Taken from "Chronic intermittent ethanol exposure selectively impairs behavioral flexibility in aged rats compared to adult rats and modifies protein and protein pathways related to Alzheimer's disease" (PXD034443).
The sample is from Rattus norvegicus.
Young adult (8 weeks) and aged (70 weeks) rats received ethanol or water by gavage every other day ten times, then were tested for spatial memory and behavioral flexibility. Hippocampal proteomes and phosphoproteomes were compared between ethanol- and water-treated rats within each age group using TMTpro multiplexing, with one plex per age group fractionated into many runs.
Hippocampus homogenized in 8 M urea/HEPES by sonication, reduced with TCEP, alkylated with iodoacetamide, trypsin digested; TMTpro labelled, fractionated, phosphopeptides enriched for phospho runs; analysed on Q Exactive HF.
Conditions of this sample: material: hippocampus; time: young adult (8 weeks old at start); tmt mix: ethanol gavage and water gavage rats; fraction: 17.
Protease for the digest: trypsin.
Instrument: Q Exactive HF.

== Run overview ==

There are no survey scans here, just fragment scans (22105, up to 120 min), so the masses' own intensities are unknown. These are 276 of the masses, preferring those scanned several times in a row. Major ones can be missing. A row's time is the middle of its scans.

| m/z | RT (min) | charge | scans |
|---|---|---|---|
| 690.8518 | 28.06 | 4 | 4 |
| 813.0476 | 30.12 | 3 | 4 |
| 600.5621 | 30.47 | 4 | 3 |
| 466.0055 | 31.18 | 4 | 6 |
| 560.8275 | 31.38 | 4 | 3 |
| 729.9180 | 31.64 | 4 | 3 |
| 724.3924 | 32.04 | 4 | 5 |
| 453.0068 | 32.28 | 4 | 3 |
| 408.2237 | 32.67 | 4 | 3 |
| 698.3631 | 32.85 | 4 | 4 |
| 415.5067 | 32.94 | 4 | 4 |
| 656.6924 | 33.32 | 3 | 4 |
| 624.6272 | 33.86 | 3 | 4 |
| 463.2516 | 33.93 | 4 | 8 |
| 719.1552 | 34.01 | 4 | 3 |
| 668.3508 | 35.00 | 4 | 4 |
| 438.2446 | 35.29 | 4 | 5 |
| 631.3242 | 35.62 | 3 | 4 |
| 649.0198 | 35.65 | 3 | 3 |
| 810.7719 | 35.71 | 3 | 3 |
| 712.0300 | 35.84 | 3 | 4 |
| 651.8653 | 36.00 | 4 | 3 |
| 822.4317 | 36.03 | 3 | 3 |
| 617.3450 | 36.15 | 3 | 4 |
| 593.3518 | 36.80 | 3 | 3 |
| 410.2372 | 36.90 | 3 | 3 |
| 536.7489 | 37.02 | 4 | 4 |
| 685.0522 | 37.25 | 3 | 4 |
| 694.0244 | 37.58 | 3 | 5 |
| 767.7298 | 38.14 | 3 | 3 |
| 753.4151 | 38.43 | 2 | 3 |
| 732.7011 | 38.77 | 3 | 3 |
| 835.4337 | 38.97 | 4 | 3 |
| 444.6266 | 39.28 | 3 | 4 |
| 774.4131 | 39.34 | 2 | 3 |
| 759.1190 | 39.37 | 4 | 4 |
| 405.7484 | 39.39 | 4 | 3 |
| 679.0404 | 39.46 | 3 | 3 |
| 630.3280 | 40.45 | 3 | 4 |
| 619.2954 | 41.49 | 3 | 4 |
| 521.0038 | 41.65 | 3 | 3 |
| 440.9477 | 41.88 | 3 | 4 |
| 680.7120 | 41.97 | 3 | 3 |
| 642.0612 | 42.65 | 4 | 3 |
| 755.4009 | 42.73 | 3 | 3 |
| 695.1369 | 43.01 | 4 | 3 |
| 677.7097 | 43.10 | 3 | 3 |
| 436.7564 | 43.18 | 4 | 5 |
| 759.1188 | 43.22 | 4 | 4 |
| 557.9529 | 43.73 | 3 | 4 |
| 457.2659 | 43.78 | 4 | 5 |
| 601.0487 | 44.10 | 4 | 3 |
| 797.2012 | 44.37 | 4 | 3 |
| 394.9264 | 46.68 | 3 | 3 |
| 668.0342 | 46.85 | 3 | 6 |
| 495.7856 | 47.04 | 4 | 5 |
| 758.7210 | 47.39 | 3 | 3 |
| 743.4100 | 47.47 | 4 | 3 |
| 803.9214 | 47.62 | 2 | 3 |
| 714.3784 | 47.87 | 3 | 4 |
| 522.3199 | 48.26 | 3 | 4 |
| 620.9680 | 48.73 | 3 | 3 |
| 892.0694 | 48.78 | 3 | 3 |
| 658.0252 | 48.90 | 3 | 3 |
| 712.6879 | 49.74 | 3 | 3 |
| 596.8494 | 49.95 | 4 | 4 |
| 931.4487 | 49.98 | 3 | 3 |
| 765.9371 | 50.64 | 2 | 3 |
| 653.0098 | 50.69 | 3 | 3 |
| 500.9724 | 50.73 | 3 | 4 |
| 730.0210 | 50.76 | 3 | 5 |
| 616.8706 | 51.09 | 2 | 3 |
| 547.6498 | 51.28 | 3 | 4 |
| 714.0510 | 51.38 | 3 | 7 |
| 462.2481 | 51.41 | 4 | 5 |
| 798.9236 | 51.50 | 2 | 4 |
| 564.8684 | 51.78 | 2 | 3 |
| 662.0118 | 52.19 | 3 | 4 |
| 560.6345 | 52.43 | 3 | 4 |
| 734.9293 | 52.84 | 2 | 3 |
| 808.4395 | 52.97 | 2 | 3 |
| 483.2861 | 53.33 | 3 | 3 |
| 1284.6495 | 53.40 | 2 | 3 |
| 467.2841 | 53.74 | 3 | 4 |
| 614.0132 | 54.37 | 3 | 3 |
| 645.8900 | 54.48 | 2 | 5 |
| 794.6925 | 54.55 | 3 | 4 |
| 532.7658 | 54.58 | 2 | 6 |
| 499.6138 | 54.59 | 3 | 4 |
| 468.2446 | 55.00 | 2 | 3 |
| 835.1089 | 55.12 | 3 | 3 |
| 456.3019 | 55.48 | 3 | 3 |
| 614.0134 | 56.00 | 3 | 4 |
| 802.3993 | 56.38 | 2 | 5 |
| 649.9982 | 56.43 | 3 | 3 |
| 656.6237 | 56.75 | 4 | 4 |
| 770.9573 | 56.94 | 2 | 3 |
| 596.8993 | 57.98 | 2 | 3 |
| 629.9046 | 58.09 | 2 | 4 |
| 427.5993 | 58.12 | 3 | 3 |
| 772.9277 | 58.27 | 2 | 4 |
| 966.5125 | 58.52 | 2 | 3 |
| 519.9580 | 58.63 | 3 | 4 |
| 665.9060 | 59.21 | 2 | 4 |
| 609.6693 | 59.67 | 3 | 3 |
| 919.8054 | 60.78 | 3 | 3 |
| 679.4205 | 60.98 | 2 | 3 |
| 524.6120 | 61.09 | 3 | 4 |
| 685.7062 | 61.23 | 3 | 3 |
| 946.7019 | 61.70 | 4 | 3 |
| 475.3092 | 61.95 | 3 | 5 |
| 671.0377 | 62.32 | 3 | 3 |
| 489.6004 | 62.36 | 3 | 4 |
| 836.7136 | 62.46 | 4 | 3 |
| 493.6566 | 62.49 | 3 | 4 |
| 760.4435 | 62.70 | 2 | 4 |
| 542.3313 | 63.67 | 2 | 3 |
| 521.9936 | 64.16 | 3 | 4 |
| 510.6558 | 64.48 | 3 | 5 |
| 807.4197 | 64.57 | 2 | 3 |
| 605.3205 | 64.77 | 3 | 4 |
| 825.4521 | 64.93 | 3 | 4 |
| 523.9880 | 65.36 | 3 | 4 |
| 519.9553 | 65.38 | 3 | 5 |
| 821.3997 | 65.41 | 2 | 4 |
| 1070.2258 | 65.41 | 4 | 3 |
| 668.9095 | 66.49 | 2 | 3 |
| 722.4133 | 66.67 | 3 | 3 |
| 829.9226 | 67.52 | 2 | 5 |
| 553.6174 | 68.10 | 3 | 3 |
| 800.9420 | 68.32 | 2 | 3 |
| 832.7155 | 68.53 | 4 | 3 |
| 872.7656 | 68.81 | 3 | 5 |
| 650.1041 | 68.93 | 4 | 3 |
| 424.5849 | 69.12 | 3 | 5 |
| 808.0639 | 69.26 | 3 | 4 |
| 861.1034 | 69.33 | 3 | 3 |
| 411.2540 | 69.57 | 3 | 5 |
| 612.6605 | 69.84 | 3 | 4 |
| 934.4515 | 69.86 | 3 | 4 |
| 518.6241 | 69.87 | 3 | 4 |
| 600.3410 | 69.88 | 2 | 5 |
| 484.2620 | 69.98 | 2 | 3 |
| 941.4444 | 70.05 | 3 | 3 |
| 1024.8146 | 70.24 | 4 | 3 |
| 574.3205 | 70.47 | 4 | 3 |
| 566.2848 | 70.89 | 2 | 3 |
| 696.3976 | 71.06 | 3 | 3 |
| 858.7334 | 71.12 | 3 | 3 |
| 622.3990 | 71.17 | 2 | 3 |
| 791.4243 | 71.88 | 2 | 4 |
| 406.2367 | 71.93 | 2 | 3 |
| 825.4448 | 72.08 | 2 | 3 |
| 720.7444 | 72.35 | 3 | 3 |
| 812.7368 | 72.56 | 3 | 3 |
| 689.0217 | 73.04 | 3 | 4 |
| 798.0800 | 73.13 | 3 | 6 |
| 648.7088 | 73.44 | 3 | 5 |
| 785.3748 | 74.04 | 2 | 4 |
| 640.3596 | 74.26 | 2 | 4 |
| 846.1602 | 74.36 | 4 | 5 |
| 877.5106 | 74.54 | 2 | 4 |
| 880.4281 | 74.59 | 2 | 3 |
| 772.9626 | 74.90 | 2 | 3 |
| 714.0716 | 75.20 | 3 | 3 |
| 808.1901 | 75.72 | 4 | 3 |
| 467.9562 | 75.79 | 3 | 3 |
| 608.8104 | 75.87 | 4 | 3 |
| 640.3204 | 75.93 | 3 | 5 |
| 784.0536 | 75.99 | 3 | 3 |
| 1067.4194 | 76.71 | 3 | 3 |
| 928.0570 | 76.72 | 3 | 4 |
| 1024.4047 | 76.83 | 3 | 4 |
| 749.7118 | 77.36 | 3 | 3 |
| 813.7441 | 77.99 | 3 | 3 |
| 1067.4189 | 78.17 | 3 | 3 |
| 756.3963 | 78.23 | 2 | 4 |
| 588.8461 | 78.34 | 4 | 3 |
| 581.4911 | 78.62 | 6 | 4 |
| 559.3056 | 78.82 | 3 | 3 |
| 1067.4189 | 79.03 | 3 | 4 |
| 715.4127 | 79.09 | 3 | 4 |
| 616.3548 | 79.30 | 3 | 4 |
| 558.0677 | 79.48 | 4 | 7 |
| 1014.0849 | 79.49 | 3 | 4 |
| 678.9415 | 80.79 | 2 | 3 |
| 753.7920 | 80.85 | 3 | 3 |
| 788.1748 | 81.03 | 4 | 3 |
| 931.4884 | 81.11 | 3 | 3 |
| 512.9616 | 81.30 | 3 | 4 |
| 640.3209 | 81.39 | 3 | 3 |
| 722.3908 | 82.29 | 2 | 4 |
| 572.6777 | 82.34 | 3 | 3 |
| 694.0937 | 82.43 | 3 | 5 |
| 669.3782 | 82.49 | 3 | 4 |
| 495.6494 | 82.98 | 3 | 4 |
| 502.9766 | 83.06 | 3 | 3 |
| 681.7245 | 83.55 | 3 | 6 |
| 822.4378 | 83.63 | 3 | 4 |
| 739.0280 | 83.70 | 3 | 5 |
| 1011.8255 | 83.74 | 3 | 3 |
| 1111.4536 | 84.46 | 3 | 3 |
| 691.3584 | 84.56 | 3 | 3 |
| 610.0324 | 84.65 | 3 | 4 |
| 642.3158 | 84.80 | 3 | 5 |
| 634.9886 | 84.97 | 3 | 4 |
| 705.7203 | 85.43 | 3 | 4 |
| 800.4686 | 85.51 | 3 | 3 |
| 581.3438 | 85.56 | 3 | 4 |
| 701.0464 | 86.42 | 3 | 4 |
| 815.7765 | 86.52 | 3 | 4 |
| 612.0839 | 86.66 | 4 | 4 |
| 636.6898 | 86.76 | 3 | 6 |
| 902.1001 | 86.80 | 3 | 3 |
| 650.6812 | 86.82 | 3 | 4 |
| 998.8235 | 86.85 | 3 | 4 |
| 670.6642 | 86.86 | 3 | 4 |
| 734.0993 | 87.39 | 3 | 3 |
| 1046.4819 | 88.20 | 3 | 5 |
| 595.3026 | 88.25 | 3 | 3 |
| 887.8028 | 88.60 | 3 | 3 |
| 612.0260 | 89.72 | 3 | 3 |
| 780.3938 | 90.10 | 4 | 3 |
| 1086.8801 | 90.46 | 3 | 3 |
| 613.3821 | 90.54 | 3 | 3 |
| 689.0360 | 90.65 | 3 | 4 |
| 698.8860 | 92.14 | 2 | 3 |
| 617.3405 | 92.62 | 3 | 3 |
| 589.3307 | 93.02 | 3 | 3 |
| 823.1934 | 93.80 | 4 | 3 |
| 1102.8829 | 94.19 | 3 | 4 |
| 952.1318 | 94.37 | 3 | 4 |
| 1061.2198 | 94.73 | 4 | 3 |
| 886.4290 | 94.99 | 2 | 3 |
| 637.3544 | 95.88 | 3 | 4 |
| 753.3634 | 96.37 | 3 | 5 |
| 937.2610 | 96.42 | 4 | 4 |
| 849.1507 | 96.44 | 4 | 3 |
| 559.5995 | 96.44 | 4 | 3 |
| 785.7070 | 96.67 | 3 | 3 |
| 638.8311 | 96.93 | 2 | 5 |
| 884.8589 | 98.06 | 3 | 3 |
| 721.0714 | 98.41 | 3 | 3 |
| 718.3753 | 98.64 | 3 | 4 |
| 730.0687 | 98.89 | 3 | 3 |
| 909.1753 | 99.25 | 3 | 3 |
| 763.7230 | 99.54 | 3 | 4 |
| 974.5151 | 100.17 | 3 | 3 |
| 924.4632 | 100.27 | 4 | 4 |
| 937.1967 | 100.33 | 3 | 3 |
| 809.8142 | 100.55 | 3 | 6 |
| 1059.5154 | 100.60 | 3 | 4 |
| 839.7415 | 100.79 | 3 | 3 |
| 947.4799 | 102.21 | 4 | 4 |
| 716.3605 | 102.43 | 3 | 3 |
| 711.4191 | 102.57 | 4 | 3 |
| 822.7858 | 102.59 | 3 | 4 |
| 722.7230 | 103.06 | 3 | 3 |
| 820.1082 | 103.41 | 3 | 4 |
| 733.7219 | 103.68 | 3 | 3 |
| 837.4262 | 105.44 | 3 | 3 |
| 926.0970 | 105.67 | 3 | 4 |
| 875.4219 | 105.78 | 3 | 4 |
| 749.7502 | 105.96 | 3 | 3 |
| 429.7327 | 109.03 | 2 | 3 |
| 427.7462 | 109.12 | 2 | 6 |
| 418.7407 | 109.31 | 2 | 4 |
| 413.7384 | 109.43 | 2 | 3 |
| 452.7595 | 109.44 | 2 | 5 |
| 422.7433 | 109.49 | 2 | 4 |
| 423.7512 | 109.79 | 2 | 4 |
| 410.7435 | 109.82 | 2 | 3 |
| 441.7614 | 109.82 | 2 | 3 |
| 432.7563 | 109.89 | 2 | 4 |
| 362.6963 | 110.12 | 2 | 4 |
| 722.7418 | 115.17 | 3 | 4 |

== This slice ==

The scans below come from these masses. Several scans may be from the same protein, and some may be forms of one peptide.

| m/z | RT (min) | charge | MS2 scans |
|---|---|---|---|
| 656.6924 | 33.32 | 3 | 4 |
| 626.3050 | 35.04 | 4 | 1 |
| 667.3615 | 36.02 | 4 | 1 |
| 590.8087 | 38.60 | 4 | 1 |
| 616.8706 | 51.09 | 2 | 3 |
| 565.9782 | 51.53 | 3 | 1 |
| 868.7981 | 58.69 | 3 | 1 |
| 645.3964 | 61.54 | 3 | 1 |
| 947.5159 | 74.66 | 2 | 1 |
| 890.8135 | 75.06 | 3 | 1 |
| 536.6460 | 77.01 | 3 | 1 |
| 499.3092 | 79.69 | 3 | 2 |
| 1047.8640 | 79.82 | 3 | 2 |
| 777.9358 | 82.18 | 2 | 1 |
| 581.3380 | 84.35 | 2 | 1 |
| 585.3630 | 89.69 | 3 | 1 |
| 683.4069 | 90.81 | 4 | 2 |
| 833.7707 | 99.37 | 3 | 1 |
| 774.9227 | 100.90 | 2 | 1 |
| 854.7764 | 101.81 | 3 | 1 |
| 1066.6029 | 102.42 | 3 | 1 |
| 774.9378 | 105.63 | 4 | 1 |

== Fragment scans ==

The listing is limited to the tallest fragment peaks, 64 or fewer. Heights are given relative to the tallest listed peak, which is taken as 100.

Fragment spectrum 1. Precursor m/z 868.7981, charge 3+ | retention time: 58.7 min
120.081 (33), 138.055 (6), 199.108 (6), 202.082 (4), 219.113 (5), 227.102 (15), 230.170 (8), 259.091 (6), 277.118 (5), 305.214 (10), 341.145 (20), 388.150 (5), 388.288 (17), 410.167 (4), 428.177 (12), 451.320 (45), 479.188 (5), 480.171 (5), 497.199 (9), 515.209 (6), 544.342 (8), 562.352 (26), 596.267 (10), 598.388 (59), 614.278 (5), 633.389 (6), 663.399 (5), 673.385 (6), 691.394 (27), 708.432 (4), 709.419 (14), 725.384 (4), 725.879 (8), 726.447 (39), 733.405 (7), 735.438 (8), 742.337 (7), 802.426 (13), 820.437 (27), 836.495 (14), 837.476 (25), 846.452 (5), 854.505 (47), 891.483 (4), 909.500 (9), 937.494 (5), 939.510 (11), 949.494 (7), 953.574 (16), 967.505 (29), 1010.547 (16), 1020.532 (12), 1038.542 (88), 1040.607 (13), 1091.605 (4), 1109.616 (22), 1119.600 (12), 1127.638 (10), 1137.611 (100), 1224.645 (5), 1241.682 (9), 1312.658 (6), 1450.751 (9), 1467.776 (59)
Peak labels: 120.081 (immonium F), 199.108 (int PE-CO), 202.082 (int NS), 219.113 (int FA), 227.102 (int PE), 259.091 (int EE), 277.118 (int EF), 305.214 (tag ion), 341.145 (int PEN), 428.177 (int PENS), 451.320 (y1), 515.209 (int PENSS), 544.342 (b2-H2O), 562.352 (b2), 598.388 (y2), 614.278 (int PENSSV), 663.399 (a3), 673.385 (b3-H2O), 691.394 (b3), 708.432 (y3-H2O), 709.419 (y3-NH3), 725.384 (y10-H2O²⁺), 725.879 (y10-NH3²⁺), 726.447 (y3), 802.426 (b4-H2O), 820.437 (b4), 836.495 (y4-H2O), 837.476 (y4-NH3), 854.505 (y4), 939.510 (a5), 949.494 (b5-H2O), 953.574 (y5), 967.505 (b5), 1010.547 (a6), 1020.532 (b6-H2O), 1038.542 (b6), 1040.607 (y6), 1109.616 (a7), 1119.600 (b7-H2O), 1127.638 (y7), 1137.611 (b7), 1224.645 (y8-NH3), 1241.682 (y8), 1450.751 (y10-NH3), 1467.776 (y10)
Best candidate: EK(+304.21)EEFAVPENSSVQQFK(+304.21) (0.99)

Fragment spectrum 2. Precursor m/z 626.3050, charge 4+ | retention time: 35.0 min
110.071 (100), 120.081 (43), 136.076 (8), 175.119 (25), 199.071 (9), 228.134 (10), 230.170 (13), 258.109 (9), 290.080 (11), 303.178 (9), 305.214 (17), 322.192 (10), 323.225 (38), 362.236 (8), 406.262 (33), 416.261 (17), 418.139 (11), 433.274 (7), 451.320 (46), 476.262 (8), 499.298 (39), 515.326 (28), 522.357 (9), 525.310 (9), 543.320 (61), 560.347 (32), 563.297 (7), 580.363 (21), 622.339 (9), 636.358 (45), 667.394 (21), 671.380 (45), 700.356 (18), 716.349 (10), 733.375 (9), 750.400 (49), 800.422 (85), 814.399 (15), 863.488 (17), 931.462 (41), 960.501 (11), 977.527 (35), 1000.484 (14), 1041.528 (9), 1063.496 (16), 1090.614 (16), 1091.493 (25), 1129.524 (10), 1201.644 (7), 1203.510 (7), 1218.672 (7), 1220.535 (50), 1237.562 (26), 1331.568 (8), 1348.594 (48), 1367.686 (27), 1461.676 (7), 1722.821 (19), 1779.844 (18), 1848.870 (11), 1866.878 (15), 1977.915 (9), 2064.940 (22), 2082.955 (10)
Peak labels: 110.071 (immonium H), 175.119 (y1), 228.134 (int LN), 258.109 (int QE), 290.080 (int C(+57.02)E), 303.178 (y2), 305.214 (tag ion), 406.262 (b1), 416.261 (y3), 418.139 (int C(+57.02)EQ), 499.298 (y4-CH4SO), 515.326 (a2), 525.310 (b2-H2O), 543.320 (b2), 563.297 (y4), 636.358 (y5-CH4SO), 671.380 (b3), 700.356 (y5), 750.400 (y6-CH4SO), 800.422 (b4), 814.399 (y6), 863.488 (y7-CH4SO), 931.462 (b5), 977.527 (y8-CH4SO), 1041.528 (y8), 1063.496 (a6), 1090.614 (y9-CH4SO), 1091.493 (b6), 1203.510 (b7-NH3), 1218.672 (y10-CH4SO), 1220.535 (b7), 1331.568 (b8-NH3), 1348.594 (b8), 1461.676 (b9)
Best candidate: (+304.21)-THQEMC(+57.02)EQLNINHM(+15.99)IQR (0.99)

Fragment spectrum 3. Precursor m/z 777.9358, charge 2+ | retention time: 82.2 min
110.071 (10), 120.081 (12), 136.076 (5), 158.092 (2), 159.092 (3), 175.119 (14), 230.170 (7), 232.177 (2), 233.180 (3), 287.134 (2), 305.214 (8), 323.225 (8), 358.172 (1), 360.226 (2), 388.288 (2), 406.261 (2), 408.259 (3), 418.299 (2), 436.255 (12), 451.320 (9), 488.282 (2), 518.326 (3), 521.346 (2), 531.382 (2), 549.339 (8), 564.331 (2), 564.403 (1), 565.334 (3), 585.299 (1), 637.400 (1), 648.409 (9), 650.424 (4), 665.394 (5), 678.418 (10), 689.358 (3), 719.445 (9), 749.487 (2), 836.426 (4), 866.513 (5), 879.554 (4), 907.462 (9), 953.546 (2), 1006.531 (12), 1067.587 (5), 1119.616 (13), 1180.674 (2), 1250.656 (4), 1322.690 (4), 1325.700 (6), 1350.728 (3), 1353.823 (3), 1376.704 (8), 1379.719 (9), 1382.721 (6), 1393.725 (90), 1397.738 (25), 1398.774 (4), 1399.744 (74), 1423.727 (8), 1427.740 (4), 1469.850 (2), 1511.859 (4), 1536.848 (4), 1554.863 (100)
Peak labels: 120.081 (immonium F), 158.092 (y1-NH3), 175.119 (y1), 287.134 (y2-NH3), 305.214 (tag ion), 358.172 (y3-NH3), 408.259 (a1), 436.255 (b1), 488.282 (y4), 521.346 (a2), 549.339 (b2), 585.299 (y5-NH3), 648.409 (b3), 689.358 (y6), 719.445 (b4), 836.426 (y7), 866.513 (b5), 907.462 (y8), 953.546 (b6), 1006.531 (y9), 1067.587 (b7), 1119.616 (y10), 1180.674 (b8), 1554.863 (parent)
Best candidate: (+304.21)-MIVAFSNLAER (0.99)

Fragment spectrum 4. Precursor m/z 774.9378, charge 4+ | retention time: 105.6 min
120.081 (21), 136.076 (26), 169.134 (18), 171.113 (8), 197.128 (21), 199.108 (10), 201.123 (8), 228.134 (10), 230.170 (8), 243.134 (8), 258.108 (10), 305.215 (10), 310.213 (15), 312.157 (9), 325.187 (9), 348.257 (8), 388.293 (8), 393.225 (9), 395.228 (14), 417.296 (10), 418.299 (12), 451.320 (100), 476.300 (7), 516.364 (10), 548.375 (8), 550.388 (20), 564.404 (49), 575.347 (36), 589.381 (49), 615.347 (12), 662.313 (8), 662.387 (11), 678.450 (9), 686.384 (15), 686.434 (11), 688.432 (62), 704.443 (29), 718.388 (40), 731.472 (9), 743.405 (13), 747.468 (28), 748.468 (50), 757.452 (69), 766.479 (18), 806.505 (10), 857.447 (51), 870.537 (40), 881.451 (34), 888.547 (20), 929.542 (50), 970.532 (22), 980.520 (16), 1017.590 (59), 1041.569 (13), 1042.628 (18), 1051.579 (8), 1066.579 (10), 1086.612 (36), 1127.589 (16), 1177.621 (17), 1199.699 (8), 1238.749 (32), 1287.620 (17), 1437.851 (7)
Peak labels: 136.076 (immonium Y), 169.134 (int PV-CO), 171.113 (int GL), 197.128 (int PV), 199.108 (int PT), 201.123 (int LS), 243.134 (int LE), 258.108 (int AEG), 305.215 (tag ion), 310.213 (int PVI), 395.228 (int PTPV), 451.320 (y1), 564.404 (y2), 575.347 (b3), 688.432 (b4), 748.468 (y3-H2O), 757.452 (b5-H2O), 766.479 (y3), 870.537 (b6-H2O), 888.547 (b6), 929.542 (y4), 1017.590 (b7), 1042.628 (y5), 1177.621 (b8), 1238.749 (y7)
Best candidate: (+304.21)-GNVLSLEC(+57.02)IAEGLPTPVIYW(+15.99)IK(+304.21) (0.75); or anything else (0.25)

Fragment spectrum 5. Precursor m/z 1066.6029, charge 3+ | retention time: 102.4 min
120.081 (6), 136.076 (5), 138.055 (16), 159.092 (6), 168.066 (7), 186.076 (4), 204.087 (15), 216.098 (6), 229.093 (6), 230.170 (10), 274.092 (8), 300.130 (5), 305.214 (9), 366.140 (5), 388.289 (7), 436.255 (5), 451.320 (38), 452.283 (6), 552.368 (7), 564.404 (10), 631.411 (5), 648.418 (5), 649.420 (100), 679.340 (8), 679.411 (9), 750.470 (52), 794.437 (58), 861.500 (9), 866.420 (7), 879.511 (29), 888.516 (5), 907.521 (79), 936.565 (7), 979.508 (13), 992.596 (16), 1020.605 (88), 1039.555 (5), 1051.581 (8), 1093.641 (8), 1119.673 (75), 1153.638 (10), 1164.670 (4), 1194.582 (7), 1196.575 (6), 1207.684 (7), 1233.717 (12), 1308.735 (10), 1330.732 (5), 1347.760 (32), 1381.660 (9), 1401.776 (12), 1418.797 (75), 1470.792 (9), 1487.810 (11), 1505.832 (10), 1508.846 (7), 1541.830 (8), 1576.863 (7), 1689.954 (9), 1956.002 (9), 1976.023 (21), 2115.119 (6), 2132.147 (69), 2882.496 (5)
Peak labels: 120.081 (immonium F), 216.098 (int TN), 229.093 (int NN), 300.130 (int NNA), 305.214 (tag ion), 451.320 (y1), 452.283 (b1), 552.368 (y2), 631.411 (y3-H2O), 649.420 (y3), 679.411 (b4), 750.470 (y4), 794.437 (b5), 861.500 (y5-H2O), 879.511 (y5), 907.521 (b6), 992.596 (y6), 1020.605 (b7), 1093.641 (y7), 1119.673 (b8), 1207.684 (y8), 1233.717 (b9), 1308.735 (y9), 1330.732 (b10-NH3), 1347.760 (b10), 1401.776 (b11-NH3), 1418.797 (b11), 1487.810 (b12-H2O), 1505.832 (b12), 1508.846 (y11), 1576.863 (b13), 1689.954 (b14)
Best candidate: (+304.21)-FGGIDILVNNASAISLTNTLETPTK(+304.21) (0.99)

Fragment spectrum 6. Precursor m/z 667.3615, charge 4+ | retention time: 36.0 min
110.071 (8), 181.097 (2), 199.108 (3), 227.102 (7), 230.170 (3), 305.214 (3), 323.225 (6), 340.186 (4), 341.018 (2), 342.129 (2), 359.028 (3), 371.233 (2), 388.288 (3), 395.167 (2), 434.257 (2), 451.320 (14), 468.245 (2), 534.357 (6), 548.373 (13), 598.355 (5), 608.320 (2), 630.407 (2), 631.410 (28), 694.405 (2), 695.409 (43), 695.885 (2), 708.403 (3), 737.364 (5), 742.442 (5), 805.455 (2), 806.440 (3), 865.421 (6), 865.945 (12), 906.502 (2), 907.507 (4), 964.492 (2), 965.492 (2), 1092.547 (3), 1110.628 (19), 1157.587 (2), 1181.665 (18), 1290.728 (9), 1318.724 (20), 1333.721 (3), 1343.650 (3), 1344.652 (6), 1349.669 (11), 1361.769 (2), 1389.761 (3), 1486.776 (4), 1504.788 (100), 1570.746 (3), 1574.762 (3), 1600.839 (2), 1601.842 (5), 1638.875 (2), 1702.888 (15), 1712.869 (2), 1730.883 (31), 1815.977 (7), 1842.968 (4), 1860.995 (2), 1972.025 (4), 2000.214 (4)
Peak labels: 110.071 (immonium H), 199.108 (int PE-CO), 227.102 (int PE), 305.214 (tag ion), 340.186 (int PEI), 342.129 (int DPE), 395.167 (int DAHA), 434.257 (b1), 451.320 (y1), 468.245 (int PEIQ), 534.357 (y2-CH4SO), 598.355 (y2), 631.410 (y3-CH4SO), 695.409 (y3), 805.455 (y4-H2O), 806.440 (y4-NH3), 865.945 (b10²⁺), 1110.628 (b4), 1181.665 (b5), 1290.728 (a6), 1318.724 (b6), 1333.721 (parent²⁺), 1361.769 (a7), 1389.761 (b7), 1486.776 (b8-H2O), 1504.788 (b8), 1601.842 (b9), 1702.888 (a10), 1712.869 (b10-H2O), 1730.883 (b10), 1972.025 (b12)
Best candidate: (+304.21)-EK(+304.21)EDAHADPEIQPM(+15.99)K(+304.21) (0.99)
Likely also present: (+304.21)-ESSEQVQPTC(+57.02)PK(+304.21)/3 at m/z 666.69, with 548.373 (y2), 608.320 (b3), 708.403 (y3), 737.364 (b4), 865.421 (b5), 906.502 (y5), 964.492 (b6), 1092.547 (b7)

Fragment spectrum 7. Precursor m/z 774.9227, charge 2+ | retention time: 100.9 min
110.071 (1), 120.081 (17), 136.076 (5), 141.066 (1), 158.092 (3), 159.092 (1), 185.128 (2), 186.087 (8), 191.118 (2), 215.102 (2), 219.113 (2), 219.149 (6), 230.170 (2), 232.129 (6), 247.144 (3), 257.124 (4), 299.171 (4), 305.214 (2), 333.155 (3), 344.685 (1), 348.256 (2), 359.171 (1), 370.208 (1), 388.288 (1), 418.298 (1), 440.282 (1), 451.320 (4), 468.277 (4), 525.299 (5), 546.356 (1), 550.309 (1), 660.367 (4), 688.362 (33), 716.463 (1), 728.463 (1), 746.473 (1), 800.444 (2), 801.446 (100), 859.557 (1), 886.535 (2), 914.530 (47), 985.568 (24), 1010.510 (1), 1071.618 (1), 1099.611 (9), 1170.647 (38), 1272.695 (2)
Peak labels: 120.081 (immonium F), 136.076 (immonium Y), 158.092 (int AN-CO), 185.128 (int LA), 186.087 (int AN), 191.118 (int AF-CO), 215.102 (y2-NH3), 219.113 (int AF), 219.149 (int FV-CO), 232.129 (y2), 247.144 (int FV), 257.124 (int ANA), 299.171 (int LAN), 305.214 (tag ion), 333.155 (int NAF), 370.208 (int LANA), 440.282 (a1), 468.277 (b1), 525.299 (b2), 660.367 (a3), 688.362 (b3), 801.446 (b4), 886.535 (a5), 914.530 (b5), 985.568 (b6), 1071.618 (a7), 1099.611 (b7), 1170.647 (b8)
Best candidate: (+304.21)-YGYLLANAFVN (0.99)

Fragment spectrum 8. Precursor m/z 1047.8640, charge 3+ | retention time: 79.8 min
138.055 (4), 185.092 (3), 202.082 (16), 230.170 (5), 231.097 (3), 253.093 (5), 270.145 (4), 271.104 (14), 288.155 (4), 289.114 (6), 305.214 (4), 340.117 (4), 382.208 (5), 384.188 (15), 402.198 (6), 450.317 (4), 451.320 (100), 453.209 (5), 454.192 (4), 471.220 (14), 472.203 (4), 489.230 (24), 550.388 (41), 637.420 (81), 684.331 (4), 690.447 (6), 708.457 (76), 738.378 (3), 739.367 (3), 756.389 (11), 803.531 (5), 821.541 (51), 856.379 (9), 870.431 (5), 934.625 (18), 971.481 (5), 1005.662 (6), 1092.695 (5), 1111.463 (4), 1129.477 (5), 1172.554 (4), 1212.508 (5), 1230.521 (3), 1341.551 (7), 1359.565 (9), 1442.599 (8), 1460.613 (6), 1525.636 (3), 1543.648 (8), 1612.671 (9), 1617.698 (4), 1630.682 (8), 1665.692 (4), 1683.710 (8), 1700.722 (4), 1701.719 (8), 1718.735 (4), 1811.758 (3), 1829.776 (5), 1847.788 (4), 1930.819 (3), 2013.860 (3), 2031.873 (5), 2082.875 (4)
Peak labels: 185.092 (int SP), 202.082 (b2), 231.097 (int ET), 270.145 (int SSL-H2O), 271.104 (b3-H2O), 288.155 (int SSL), 289.114 (b3), 305.214 (tag ion), 382.208 (int PGLN), 384.188 (b4-H2O), 402.198 (b4), 451.320 (y1), 471.220 (b5-H2O), 472.203 (b5-NH3), 489.230 (b5), 550.388 (y2), 637.420 (y3), 690.447 (y4-H2O), 708.457 (y4), 738.378 (b8-H2O), 739.367 (b8-NH3), 756.389 (b8), 803.531 (y5-H2O), 821.541 (y5), 870.431 (b9), 934.625 (y6), 971.481 (b10), 1005.662 (y7), 1092.695 (y8), 1172.554 (b12), 1617.698 (b17), 1700.722 (b18-H2O), 1701.719 (b18-NH3), 1718.735 (b18), 1829.776 (b19-H2O), 1847.788 (b19), 1930.819 (b20-H2O), 2031.873 (b21-H2O)
Best candidate: NSSLSPGLNTSNGDGSETETTSAILASVK(+304.21) (0.99)

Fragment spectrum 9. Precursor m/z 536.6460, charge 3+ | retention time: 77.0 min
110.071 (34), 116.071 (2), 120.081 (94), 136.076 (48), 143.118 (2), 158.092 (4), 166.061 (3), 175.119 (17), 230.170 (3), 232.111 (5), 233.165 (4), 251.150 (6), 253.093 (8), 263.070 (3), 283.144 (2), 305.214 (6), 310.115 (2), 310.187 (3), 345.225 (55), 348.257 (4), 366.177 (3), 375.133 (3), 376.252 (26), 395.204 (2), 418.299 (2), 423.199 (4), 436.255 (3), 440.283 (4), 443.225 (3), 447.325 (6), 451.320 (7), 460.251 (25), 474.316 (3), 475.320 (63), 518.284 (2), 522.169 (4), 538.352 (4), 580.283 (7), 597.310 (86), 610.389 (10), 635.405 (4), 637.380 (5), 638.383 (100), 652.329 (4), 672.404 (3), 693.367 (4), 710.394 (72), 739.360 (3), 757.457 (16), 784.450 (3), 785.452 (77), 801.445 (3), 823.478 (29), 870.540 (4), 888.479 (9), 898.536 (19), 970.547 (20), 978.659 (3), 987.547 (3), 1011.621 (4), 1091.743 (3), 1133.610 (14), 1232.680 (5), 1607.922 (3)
Peak labels: 110.071 (immonium H), 120.081 (immonium F), 136.076 (immonium Y), 158.092 (y1-NH3), 175.119 (y1), 251.150 (int LH), 253.093 (int HD), 305.214 (tag ion), 310.115 (int HDG), 345.225 (y3), 348.257 (a1), 366.177 (int LHD), 376.252 (b1), 423.199 (int LHDG), 443.225 (y4-NH3), 447.325 (a2), 460.251 (y4), 475.320 (b2), 580.283 (y5-NH3), 597.310 (y5), 610.389 (a3), 638.383 (b3), 693.367 (y6-NH3), 710.394 (y6), 757.457 (a4), 785.452 (b4), 823.478 (y7), 870.540 (a5), 898.536 (b5), 970.547 (y8), 1011.621 (b6), 1133.610 (y9), 1232.680 (y10), 1607.922 (parent)
Best candidate: (+304.21)-AVYFILHDGLR (0.99)

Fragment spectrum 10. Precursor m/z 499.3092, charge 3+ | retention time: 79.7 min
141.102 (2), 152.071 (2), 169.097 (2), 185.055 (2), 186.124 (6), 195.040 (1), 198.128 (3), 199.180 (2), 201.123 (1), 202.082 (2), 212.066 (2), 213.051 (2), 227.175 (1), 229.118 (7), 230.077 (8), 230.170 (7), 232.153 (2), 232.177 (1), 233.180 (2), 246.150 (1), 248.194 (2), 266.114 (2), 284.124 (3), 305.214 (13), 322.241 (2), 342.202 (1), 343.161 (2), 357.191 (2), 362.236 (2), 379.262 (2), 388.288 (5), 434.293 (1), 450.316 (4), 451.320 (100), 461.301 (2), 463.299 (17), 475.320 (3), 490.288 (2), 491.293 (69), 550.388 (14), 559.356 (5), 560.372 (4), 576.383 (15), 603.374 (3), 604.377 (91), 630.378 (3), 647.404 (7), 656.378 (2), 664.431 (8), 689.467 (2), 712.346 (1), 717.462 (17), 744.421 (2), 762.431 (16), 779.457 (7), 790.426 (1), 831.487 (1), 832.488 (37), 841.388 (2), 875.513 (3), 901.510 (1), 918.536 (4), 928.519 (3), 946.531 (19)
Peak labels: 199.180 (int LL-CO), 201.123 (int LD-CO), 202.082 (int DN-CO), 227.175 (int LL), 229.118 (int LD), 230.077 (int DN), 305.214 (tag ion), 342.202 (int LLD), 343.161 (int LDN), 434.293 (y1-NH3), 451.320 (y1), 463.299 (a1), 491.293 (b1), 550.388 (y2), 576.383 (a2), 604.377 (b2), 647.404 (y3-NH3), 664.431 (y3), 689.467 (a3), 717.462 (b3), 762.431 (y4-NH3), 779.457 (y4), 832.488 (b4), 875.513 (y5-NH3), 918.536 (a5), 928.519 (b5-H2O), 946.531 (b5)
Best candidate: (+304.21)-WLLDNVK(+304.21) (0.99)

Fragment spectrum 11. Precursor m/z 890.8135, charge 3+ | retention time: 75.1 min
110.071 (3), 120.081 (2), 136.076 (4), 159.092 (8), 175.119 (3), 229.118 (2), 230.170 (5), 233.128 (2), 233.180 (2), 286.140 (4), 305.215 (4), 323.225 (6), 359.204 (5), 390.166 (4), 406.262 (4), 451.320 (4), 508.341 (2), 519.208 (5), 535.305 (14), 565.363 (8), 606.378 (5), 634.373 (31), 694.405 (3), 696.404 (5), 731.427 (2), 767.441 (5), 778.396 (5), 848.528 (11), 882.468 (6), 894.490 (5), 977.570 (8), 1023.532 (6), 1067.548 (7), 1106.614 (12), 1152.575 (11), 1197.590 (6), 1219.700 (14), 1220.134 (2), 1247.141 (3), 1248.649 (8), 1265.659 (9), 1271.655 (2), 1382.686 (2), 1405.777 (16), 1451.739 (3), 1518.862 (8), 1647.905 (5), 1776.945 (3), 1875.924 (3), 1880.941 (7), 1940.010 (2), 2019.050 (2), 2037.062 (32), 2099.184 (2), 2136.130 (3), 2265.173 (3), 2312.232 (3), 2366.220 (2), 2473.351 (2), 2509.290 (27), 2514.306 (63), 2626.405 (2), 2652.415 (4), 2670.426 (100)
Peak labels: 136.076 (immonium Y), 159.092 (immonium W), 175.119 (y1), 229.118 (int EV), 305.215 (tag ion), 359.204 (y3), 390.166 (int PYE), 406.262 (b1), 519.208 (int PYEE), 535.305 (b2), 606.378 (a3), 634.373 (b3), 731.427 (b4), 848.528 (y5), 894.490 (b5), 977.570 (y6), 1023.532 (b6), 1106.614 (y7), 1152.575 (b7), 1219.700 (y8), 1265.659 (b8), 1405.777 (y9), 1451.739 (b9), 1518.862 (y10), 1647.905 (y11), 1776.945 (y12), 1940.010 (y13), 2019.050 (y14-H2O), 2037.062 (y14), 2136.130 (y15), 2265.173 (y16), 2312.232 (b14), 2670.426 (parent)
Best candidate: (+304.21)-TEVPYEELWLEEGK(+304.21)PSR (0.99)

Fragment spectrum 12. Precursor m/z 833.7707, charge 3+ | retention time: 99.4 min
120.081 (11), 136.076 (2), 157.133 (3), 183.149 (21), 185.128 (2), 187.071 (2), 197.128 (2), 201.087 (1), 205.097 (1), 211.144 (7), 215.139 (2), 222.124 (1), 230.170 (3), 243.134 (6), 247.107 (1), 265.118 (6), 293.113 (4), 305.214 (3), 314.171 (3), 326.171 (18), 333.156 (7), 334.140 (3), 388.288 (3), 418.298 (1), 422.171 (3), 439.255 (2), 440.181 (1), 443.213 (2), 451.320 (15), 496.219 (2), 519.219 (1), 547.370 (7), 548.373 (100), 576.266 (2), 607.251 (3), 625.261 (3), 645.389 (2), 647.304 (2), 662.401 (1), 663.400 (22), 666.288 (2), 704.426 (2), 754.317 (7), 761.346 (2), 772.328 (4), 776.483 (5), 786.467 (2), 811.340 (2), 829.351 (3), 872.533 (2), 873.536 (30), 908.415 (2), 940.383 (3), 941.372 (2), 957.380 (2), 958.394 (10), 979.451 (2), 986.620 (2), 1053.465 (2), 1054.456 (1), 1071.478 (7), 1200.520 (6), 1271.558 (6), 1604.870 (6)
Peak labels: 120.081 (immonium F), 136.076 (immonium Y), 157.133 (int AI-CO), 183.149 (int LP-CO), 185.128 (int AI), 187.071 (int GE), 201.087 (int EA), 205.097 (int FG), 211.144 (int LP), 215.139 (int EI-CO), 243.134 (int EI), 265.118 (a2), 293.113 (b2), 305.214 (tag ion), 314.171 (int IEA), 326.171 (int PID), 333.156 (int FGQ), 334.140 (int FGE), 422.171 (b3-H2O), 439.255 (int LPID), 440.181 (b3), 443.213 (int EIEA), 451.320 (y1), 496.219 (int YFGQ), 548.373 (y2), 607.251 (b5-H2O), 625.261 (b5), 645.389 (y3-H2O), 663.400 (y3), 754.317 (b6-H2O), 772.328 (b6), 776.483 (y4), 811.340 (b7-H2O), 829.351 (b7), 873.536 (y5), 940.383 (b8-H2O), 941.372 (b8-NH3), 958.394 (b8), 986.620 (y6), 1053.465 (b9-H2O), 1054.456 (b9-NH3), 1071.478 (b9), 1200.520 (b10), 1271.558 (b11)
Best candidate: EYFGQFGEIEAIELPIDPK(+304.21) (0.99)

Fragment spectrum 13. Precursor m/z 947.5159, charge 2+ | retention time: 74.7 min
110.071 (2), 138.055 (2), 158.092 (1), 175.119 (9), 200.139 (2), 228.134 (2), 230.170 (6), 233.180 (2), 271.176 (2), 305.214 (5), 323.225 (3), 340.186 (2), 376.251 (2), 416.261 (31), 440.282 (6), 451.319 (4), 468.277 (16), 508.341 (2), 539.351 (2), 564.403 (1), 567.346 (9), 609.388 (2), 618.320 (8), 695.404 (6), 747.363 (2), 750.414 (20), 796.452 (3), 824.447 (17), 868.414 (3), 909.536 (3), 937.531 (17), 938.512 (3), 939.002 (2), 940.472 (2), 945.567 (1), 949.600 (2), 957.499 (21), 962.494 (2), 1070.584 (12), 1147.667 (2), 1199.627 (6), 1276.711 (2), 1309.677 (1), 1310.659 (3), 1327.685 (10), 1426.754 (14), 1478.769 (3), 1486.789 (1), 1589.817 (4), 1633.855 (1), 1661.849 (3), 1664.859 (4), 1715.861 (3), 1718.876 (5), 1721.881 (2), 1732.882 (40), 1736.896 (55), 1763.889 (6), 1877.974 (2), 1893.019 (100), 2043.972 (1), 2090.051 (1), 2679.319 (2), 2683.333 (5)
Peak labels: 158.092 (y1-NH3), 175.119 (y1), 200.139 (int VQ-CO), 228.134 (int VQ), 271.176 (y2-NH3), 305.214 (tag ion), 340.186 (int ELP), 416.261 (y4), 440.282 (a1), 468.277 (b1), 539.351 (a2), 567.346 (b2), 618.320 (y6), 695.404 (b3), 747.363 (y7), 796.452 (a4), 824.447 (b4), 909.536 (a5), 937.531 (b5), 938.512 (parent-H2O²⁺), 939.002 (parent-NH3²⁺), 940.472 (y9-NH3), 957.499 (y9), 1070.584 (y10), 1147.667 (b7), 1199.627 (y11), 1276.711 (b8), 1309.677 (y12-H2O), 1310.659 (y12-NH3), 1327.685 (y12), 1426.754 (y13), 1478.769 (b10)
Best candidate: (+304.21)-YVQELPLESDGALR (0.99)

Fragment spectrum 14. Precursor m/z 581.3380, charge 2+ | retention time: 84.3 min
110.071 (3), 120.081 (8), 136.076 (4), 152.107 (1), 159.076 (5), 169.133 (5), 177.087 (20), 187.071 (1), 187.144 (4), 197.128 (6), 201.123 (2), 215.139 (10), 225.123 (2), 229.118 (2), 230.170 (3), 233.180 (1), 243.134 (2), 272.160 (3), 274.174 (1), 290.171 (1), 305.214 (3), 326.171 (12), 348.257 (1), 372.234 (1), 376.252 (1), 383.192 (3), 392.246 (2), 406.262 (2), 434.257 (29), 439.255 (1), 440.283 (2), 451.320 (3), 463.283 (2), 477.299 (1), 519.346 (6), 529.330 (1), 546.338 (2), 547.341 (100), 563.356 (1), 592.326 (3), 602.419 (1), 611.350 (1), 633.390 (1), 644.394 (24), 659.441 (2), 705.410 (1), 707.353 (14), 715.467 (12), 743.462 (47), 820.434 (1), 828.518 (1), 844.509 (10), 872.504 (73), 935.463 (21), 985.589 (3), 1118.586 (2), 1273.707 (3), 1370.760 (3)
Peak labels: 159.076 (y2-H2O), 169.133 (int PV-CO), 177.087 (y2), 187.144 (int LT-CO), 197.128 (int PV), 201.123 (int VE-CO), 215.139 (int LT), 225.123 (int EL-H2O), 229.118 (int VE), 243.134 (int EL), 272.160 (y3-H2O), 290.171 (y3), 305.214 (tag ion), 326.171 (int PVE), 406.262 (a1), 434.257 (b1), 439.255 (int LPVE), 519.346 (a2), 529.330 (b2-H2O), 547.341 (b2), 644.394 (b3), 715.467 (a4), 743.462 (b4), 844.509 (a5), 872.504 (b5), 985.589 (b6)
Best candidate: (+304.21)-ELPVELTG (0.99)

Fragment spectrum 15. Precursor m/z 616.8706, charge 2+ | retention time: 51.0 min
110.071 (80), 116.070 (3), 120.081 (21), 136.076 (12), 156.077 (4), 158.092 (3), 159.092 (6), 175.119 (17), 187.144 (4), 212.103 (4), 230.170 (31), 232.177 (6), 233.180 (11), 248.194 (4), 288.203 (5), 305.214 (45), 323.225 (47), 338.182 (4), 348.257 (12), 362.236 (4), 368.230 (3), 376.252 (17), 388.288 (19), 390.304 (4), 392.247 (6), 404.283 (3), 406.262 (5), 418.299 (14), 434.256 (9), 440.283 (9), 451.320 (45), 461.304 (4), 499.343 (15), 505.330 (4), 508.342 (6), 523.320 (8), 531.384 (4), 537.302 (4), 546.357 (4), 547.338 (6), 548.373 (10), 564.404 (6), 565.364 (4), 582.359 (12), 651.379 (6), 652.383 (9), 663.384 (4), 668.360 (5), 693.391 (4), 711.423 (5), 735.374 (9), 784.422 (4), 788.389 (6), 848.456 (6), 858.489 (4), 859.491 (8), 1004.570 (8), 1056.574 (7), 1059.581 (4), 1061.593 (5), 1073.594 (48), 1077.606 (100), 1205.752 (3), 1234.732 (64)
Peak labels: none made
Best candidate: not identified

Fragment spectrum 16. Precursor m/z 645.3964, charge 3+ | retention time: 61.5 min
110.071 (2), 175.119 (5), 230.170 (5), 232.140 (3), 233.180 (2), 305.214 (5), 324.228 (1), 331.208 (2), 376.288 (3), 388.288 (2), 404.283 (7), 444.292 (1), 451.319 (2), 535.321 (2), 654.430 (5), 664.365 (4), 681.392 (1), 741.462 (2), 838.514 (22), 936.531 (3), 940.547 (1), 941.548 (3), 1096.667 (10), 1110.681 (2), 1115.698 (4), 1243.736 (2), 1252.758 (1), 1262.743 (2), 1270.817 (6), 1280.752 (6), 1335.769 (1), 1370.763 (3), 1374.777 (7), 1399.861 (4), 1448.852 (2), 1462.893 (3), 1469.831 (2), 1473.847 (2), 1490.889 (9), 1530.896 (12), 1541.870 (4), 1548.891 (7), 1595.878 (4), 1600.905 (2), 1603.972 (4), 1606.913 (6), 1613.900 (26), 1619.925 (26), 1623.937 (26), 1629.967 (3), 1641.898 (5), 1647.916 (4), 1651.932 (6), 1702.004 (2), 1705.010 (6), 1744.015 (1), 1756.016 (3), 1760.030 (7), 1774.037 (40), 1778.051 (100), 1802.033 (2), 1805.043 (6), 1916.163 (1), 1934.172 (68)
Peak labels: 175.119 (y1), 232.140 (y2), 305.214 (tag ion), 324.228 (int PLL), 331.208 (y3), 376.288 (a1), 404.283 (b1), 444.292 (y4), 535.321 (b2), 654.430 (y6), 664.365 (b3), 741.462 (y7), 838.514 (y8), 1096.667 (b4), 1252.758 (a6), 1262.743 (b6-H2O), 1270.817 (y9), 1280.752 (b6), 1399.861 (y10), 1462.893 (a8), 1490.889 (b8), 1530.896 (y11), 1603.972 (b9), 1934.172 (parent)
Best candidate: (+304.21)-VMEK(+304.21)PSPLLVGR (0.99)

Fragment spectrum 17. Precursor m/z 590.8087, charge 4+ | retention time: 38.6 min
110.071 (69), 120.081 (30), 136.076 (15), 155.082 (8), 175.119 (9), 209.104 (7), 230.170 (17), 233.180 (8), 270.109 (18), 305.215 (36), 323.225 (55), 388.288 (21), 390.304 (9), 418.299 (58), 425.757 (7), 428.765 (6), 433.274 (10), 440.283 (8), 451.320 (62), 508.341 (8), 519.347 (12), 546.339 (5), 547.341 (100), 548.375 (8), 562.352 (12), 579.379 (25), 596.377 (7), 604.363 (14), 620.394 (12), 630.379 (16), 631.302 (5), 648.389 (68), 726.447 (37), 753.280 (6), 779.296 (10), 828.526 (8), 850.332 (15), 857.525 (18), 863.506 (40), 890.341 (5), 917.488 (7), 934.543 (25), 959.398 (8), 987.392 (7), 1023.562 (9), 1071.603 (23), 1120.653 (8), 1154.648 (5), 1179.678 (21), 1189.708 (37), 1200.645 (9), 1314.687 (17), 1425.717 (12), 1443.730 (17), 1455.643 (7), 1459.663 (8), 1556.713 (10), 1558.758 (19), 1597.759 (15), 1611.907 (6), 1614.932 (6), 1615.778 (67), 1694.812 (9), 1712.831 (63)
Peak labels: 110.071 (immonium H), 120.081 (immonium F), 155.082 (int PG), 209.104 (int HA), 270.109 (int PGD), 305.215 (tag ion), 390.304 (a1), 418.299 (b1), 451.320 (y1), 519.347 (a2), 547.341 (b2), 562.352 (y2-NH3), 579.379 (y2), 620.394 (a3), 630.379 (b3-H2O), 648.389 (b3), 726.447 (y3), 863.506 (y4), 917.488 (b6), 934.543 (y5), 1071.603 (y6), 1200.645 (y7), 1314.687 (y8), 1425.717 (y9-H2O), 1443.730 (y9), 1558.758 (y10), 1597.759 (y11-H2O), 1615.778 (y11), 1694.812 (y12-H2O), 1712.831 (y12)
Best candidate: (+304.21)-LETPGDENEHAHFQK(+304.21) (0.99)

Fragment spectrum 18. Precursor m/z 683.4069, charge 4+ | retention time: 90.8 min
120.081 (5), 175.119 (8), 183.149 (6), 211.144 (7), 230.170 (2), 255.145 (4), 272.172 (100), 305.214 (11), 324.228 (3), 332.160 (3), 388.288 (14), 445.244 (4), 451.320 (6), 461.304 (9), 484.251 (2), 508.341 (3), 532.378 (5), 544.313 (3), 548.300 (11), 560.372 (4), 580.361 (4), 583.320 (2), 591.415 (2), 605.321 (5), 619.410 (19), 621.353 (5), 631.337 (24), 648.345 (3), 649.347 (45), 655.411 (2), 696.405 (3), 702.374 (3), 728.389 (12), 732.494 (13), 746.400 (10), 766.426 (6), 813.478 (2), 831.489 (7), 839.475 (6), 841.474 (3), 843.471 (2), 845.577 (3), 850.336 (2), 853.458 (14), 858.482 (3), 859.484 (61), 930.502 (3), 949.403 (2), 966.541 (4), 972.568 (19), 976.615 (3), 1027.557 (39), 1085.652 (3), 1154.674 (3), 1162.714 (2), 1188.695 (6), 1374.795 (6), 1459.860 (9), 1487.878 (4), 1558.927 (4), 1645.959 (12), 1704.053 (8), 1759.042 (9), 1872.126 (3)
Peak labels: 120.081 (immonium F), 175.119 (y1), 183.149 (int PL-CO), 211.144 (int PL), 255.145 (y2-NH3), 272.172 (y2), 305.214 (tag ion), 324.228 (int PLI), 332.160 (int PSF), 445.244 (int PSFL), 484.251 (y4), 532.378 (int VK(+304.21)), 544.313 (int PSFLV), 548.300 (b2), 583.320 (y5), 619.410 (int SVK(+304.21)), 621.353 (a3), 631.337 (b3-H2O), 649.347 (b3), 696.405 (y6), 728.389 (b4-H2O), 732.494 (int LSVK(+304.21)), 746.400 (b4), 831.489 (a5), 841.474 (b5-H2O), 843.471 (y7), 859.484 (b5), 930.502 (y8), 972.568 (b6), 1027.557 (y9), 1085.652 (b7), 1154.674 (b8-H2O), 1459.860 (y10), 1558.927 (y11), 1645.959 (y12), 1704.053 (b10), 1759.042 (y13), 1872.126 (y14)
Best candidate: (+304.21)-DQTPLILSVK(+304.21)PSFLVPDPR (0.99)

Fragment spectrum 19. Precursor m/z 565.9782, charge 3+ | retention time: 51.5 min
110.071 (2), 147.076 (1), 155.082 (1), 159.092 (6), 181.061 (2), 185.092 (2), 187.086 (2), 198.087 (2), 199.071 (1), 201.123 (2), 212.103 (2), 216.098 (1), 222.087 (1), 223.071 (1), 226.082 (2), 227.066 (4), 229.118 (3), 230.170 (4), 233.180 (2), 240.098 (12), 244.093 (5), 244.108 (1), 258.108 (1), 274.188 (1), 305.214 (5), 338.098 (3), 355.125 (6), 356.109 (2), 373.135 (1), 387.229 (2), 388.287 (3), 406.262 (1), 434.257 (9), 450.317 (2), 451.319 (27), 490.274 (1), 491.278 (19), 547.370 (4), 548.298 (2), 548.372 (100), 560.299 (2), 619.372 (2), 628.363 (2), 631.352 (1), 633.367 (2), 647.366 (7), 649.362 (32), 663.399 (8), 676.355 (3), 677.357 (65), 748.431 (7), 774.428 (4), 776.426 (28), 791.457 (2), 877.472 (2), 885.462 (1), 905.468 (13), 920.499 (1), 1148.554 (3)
Peak labels: 159.092 (immonium W), 201.123 (int VE-CO), 216.098 (int QD-CO), 229.118 (int VE), 240.098 (int EQ-H2O), 244.093 (int QD), 244.108 (int GW), 258.108 (int EQ), 305.214 (tag ion), 355.125 (int EQD-H2O), 373.135 (int EQD), 387.229 (y4-H2O²⁺), 406.262 (a1), 434.257 (b1), 451.319 (y1), 491.278 (b2), 548.372 (y2), 560.299 (parent-NH3³⁺), 649.362 (a3), 663.399 (y3), 677.357 (b3), 748.431 (a4), 774.428 (y4-NH3), 776.426 (b4), 791.457 (y4), 877.472 (a5), 905.468 (b5), 920.499 (y5), 1148.554 (b7)
Best candidate: (+304.21)-EGWVEQDPK(+304.21) (0.99)

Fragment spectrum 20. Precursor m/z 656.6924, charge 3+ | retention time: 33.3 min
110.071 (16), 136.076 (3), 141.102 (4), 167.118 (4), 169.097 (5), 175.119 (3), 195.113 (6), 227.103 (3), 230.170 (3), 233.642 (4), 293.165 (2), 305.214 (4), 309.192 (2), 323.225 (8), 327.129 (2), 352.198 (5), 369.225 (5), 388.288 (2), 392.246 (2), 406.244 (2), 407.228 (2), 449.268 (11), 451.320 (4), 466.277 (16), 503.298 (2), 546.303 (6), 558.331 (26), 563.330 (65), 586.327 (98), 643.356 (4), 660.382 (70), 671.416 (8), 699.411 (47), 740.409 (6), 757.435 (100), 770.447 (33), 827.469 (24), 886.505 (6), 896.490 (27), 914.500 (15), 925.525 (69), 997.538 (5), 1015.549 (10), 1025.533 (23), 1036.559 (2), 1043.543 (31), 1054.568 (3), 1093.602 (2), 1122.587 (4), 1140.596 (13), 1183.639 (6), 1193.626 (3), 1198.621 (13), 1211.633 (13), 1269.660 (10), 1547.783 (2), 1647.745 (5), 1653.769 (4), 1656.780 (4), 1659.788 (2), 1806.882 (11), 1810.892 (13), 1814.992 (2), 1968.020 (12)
Peak labels: 110.071 (immonium H), 141.102 (int PA-CO), 167.118 (int PP-CO), 169.097 (int PA), 175.119 (y1), 195.113 (int PP), 227.103 (int EP), 233.642 (y4²⁺), 305.214 (tag ion), 352.198 (y3-NH3), 369.225 (y3), 392.246 (b1), 449.268 (b2), 466.277 (y4), 546.303 (y5-NH3), 558.331 (a3), 563.330 (y5), 586.327 (b3), 643.356 (y6-NH3), 660.382 (y6), 671.416 (a4), 699.411 (b4), 740.409 (y7-NH3), 757.435 (y7), 770.447 (b5), 827.469 (b6), 886.505 (a7), 896.490 (b7-H2O), 914.500 (b7), 925.525 (y9), 1015.549 (a8), 1025.533 (b8-H2O), 1036.559 (y10-H2O), 1043.543 (b8), 1054.568 (y10), 1122.587 (b9-H2O), 1140.596 (b9), 1183.639 (a10), 1193.626 (b10-H2O), 1198.621 (y12), 1211.633 (b10), 1269.660 (y13)
Best candidate: (+304.21)-SGHLAGSEPAPPPPPPR (0.99)

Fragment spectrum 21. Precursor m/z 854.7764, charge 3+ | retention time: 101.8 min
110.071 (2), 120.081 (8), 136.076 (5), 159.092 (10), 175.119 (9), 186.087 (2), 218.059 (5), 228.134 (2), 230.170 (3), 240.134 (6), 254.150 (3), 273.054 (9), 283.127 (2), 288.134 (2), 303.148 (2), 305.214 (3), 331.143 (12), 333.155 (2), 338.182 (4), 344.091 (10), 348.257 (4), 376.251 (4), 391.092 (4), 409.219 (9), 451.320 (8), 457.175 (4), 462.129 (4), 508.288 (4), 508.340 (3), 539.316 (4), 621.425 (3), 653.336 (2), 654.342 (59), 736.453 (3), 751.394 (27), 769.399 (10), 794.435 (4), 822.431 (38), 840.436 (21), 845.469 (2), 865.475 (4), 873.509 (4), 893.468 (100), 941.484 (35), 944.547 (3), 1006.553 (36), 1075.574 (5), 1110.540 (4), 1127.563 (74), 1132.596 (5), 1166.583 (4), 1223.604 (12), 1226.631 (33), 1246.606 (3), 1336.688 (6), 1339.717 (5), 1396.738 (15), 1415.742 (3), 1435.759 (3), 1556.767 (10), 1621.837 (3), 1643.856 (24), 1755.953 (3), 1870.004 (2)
Peak labels: 120.081 (immonium F), 136.076 (immonium Y), 159.092 (immonium W), 175.119 (y1), 186.087 (int AN), 218.059 (int C(+57.02)G), 240.134 (int PAA), 288.134 (int WT), 305.214 (tag ion), 331.143 (int LC(+57.02)G), 333.155 (int ANF), 338.182 (y2), 348.257 (a1), 376.251 (b1), 409.219 (y3), 508.288 (y4), 539.316 (b2), 654.342 (b3), 751.394 (b4), 769.399 (y6), 794.435 (a5), 822.431 (b5), 840.436 (y7), 865.475 (a6), 893.468 (b6), 941.484 (y8), 1006.553 (b7), 1110.540 (y9-NH3), 1127.563 (y9), 1166.583 (b8), 1223.604 (b9), 1226.631 (y10), 1336.688 (b10), 1339.717 (y11), 1396.738 (y12), 1435.759 (b11), 1556.767 (y13), 1621.837 (b12)
Best candidate: (+304.21)-AYDPAALC(+57.02)GLVWTANFVAYR (0.99)

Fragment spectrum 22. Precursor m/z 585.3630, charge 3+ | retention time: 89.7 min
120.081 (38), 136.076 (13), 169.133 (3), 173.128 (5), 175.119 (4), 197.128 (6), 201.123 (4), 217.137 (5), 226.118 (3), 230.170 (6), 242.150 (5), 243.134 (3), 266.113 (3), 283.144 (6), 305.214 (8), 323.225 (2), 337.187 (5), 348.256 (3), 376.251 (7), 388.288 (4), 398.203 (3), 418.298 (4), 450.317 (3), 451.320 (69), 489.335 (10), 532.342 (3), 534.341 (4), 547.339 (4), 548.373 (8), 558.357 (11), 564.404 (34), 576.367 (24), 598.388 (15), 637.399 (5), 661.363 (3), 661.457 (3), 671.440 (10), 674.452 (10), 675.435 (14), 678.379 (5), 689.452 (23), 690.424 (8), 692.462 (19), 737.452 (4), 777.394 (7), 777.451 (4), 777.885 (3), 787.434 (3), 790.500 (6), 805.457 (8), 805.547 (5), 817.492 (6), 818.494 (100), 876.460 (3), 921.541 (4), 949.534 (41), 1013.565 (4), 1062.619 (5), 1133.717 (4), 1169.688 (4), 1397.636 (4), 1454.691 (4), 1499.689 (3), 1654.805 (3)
Peak labels: 173.128 (int LS-CO), 201.123 (int LS), 242.150 (int IQ), 243.134 (int LE), 305.214 (tag ion), 348.256 (a1), 376.251 (b1), 451.320 (y1), 489.335 (b2), 548.373 (a3), 558.357 (b3-H2O), 564.404 (y2), 576.367 (b3), 661.457 (a4), 671.440 (b4-H2O), 674.452 (y3-H2O), 675.435 (y3-NH3), 689.452 (b4), 692.462 (y3), 790.500 (a5), 805.547 (y4), 818.494 (b5), 921.541 (a6), 949.534 (b6), 1062.619 (b7)
Best candidate: (+304.21)-ALSLEMIQLK(+304.21) (0.99)

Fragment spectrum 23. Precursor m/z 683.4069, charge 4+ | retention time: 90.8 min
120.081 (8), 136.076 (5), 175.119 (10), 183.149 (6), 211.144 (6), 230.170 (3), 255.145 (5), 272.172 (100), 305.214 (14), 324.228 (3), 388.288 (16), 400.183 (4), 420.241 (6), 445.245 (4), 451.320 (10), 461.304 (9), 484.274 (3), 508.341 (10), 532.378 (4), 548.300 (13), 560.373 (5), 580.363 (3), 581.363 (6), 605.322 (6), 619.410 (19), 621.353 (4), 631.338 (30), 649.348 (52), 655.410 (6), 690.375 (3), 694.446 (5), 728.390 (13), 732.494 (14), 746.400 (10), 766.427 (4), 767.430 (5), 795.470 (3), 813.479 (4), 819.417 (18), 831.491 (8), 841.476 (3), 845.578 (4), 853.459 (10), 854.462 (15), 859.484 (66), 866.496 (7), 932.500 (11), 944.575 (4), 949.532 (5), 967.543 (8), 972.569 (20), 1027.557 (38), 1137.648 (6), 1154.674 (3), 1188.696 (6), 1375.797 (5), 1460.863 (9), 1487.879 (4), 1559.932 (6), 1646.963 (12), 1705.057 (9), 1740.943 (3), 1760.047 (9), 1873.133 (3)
The same precursor as scan 18 and at about the same time. The peaks in common include that scan's b2, b3, b4, b5, b6, y1, y2 and y9.
Peak labels: 120.081 (immonium F), 175.119 (y1), 183.149 (int PL-CO), 211.144 (int PL), 255.145 (y2-NH3), 272.172 (y2), 305.214 (tag ion), 324.228 (int PLI), 420.241 (b1), 445.245 (int PSFL), 532.378 (int VK(+304.21)), 548.300 (b2), 619.410 (int SVK(+304.21)), 621.353 (a3), 631.338 (b3-H2O), 649.348 (b3), 728.390 (b4-H2O), 732.494 (int LSVK(+304.21)), 746.400 (b4), 831.491 (a5), 841.476 (b5-H2O), 859.484 (b5), 944.575 (b12²⁺), 972.569 (b6), 1027.557 (y9), 1154.674 (b8-H2O)
Best candidate: (+304.21)-DQTPLILSVK(+304.21)PSFLVPDPR (0.99)

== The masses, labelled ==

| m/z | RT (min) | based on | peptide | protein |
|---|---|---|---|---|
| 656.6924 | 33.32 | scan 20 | (+304.21)-SGHLAGSEPAPPPPPPR | Ctnnd2 |
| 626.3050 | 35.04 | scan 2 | (+304.21)-THQEMC(+57.02)EQLNINHM(+15.99)IQR | Ube4a |
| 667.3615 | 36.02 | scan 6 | (+304.21)-EK(+304.21)EDAHADPEIQPM(+15.99)K(+304.21) | Nrcam |
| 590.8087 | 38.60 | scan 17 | (+304.21)-LETPGDENEHAHFQK(+304.21) | App |
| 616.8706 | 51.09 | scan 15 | unassigned | - |
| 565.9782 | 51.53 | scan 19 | (+304.21)-EGWVEQDPK(+304.21) | Gk |
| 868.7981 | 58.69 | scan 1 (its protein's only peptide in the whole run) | EK(+304.21)EEFAVPENSSVQQFK(+304.21) | Ubqln1 (rests on one peptide) |
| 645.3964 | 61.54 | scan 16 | (+304.21)-VMEK(+304.21)PSPLLVGR | G3bp2 |
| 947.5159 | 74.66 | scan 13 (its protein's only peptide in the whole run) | (+304.21)-YVQELPLESDGALR | Vwa5a (rests on one peptide) |
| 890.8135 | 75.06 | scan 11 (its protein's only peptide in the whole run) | (+304.21)-TEVPYEELWLEEGK(+304.21)PSR | Garem1 (rests on one peptide) |
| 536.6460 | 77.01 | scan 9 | (+304.21)-AVYFILHDGLR | Nisch |
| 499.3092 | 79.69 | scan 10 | (+304.21)-WLLDNVK(+304.21) | Gk |
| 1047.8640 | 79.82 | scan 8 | NSSLSPGLNTSNGDGSETETTSAILASVK(+304.21) | Ctnnd2 |
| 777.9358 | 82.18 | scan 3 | (+304.21)-MIVAFSNLAER | Ube4a |
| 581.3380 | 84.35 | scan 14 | (+304.21)-ELPVELTG | Nisch |
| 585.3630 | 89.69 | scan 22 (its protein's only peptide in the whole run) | (+304.21)-ALSLEMIQLK(+304.21) | Prkg2 (rests on one peptide) |
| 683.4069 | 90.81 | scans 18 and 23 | (+304.21)-DQTPLILSVK(+304.21)PSFLVPDPR | KIAA1549 homolog (D3Z9D0) |
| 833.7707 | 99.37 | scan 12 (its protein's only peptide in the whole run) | EYFGQFGEIEAIELPIDPK(+304.21) | Hnrnpab (rests on one peptide) |
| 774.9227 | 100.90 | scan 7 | (+304.21)-YGYLLANAFVN | Nrcam |
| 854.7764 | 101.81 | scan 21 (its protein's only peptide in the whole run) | (+304.21)-AYDPAALC(+57.02)GLVWTANFVAYR | Ubr3 (rests on one peptide) |
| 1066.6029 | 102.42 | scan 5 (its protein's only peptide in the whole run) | (+304.21)-FGGIDILVNNASAISLTNTLETPTK(+304.21) | Hsdl2 (rests on one peptide) |
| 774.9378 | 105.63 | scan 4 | (+304.21)-GNVLSLEC(+57.02)IAEGLPTPVIYW(+15.99)IK(+304.21) (uncertain) | Nrcam, if the peptide is right |

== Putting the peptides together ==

- Scans 2 and 3: 2 peptides of Ubiquitin conjugation factor E4 A (Ube4a, Q6P7A2). These scans cover residues 74-90 and 960-970 of its 1066 residues.
- Scans 6 and 7: 2 peptides of Neuronal cell adhesion molecule (Nrcam, P97686). These scans cover residues 438-448 and 1112-1126 of its 1214 residues. Scan 4 may belong here too.
- Scans 8 and 20: 2 peptides of Catenin delta 2 (Ctnnd2, F1M787). These scans cover residues 28-56 and 210-226 of its 1247 residues.
- Scans 9 and 14: 2 peptides of Nischarin (Nisch, Q4G017). These scans cover residues 1184-1194 and 1495-1502 of its 1502 residues.
- Scans 10 and 19: 2 peptides of Glycerol kinase (Gk, Q63060). These scans cover residues 50-58 and 156-162 of its 559 residues.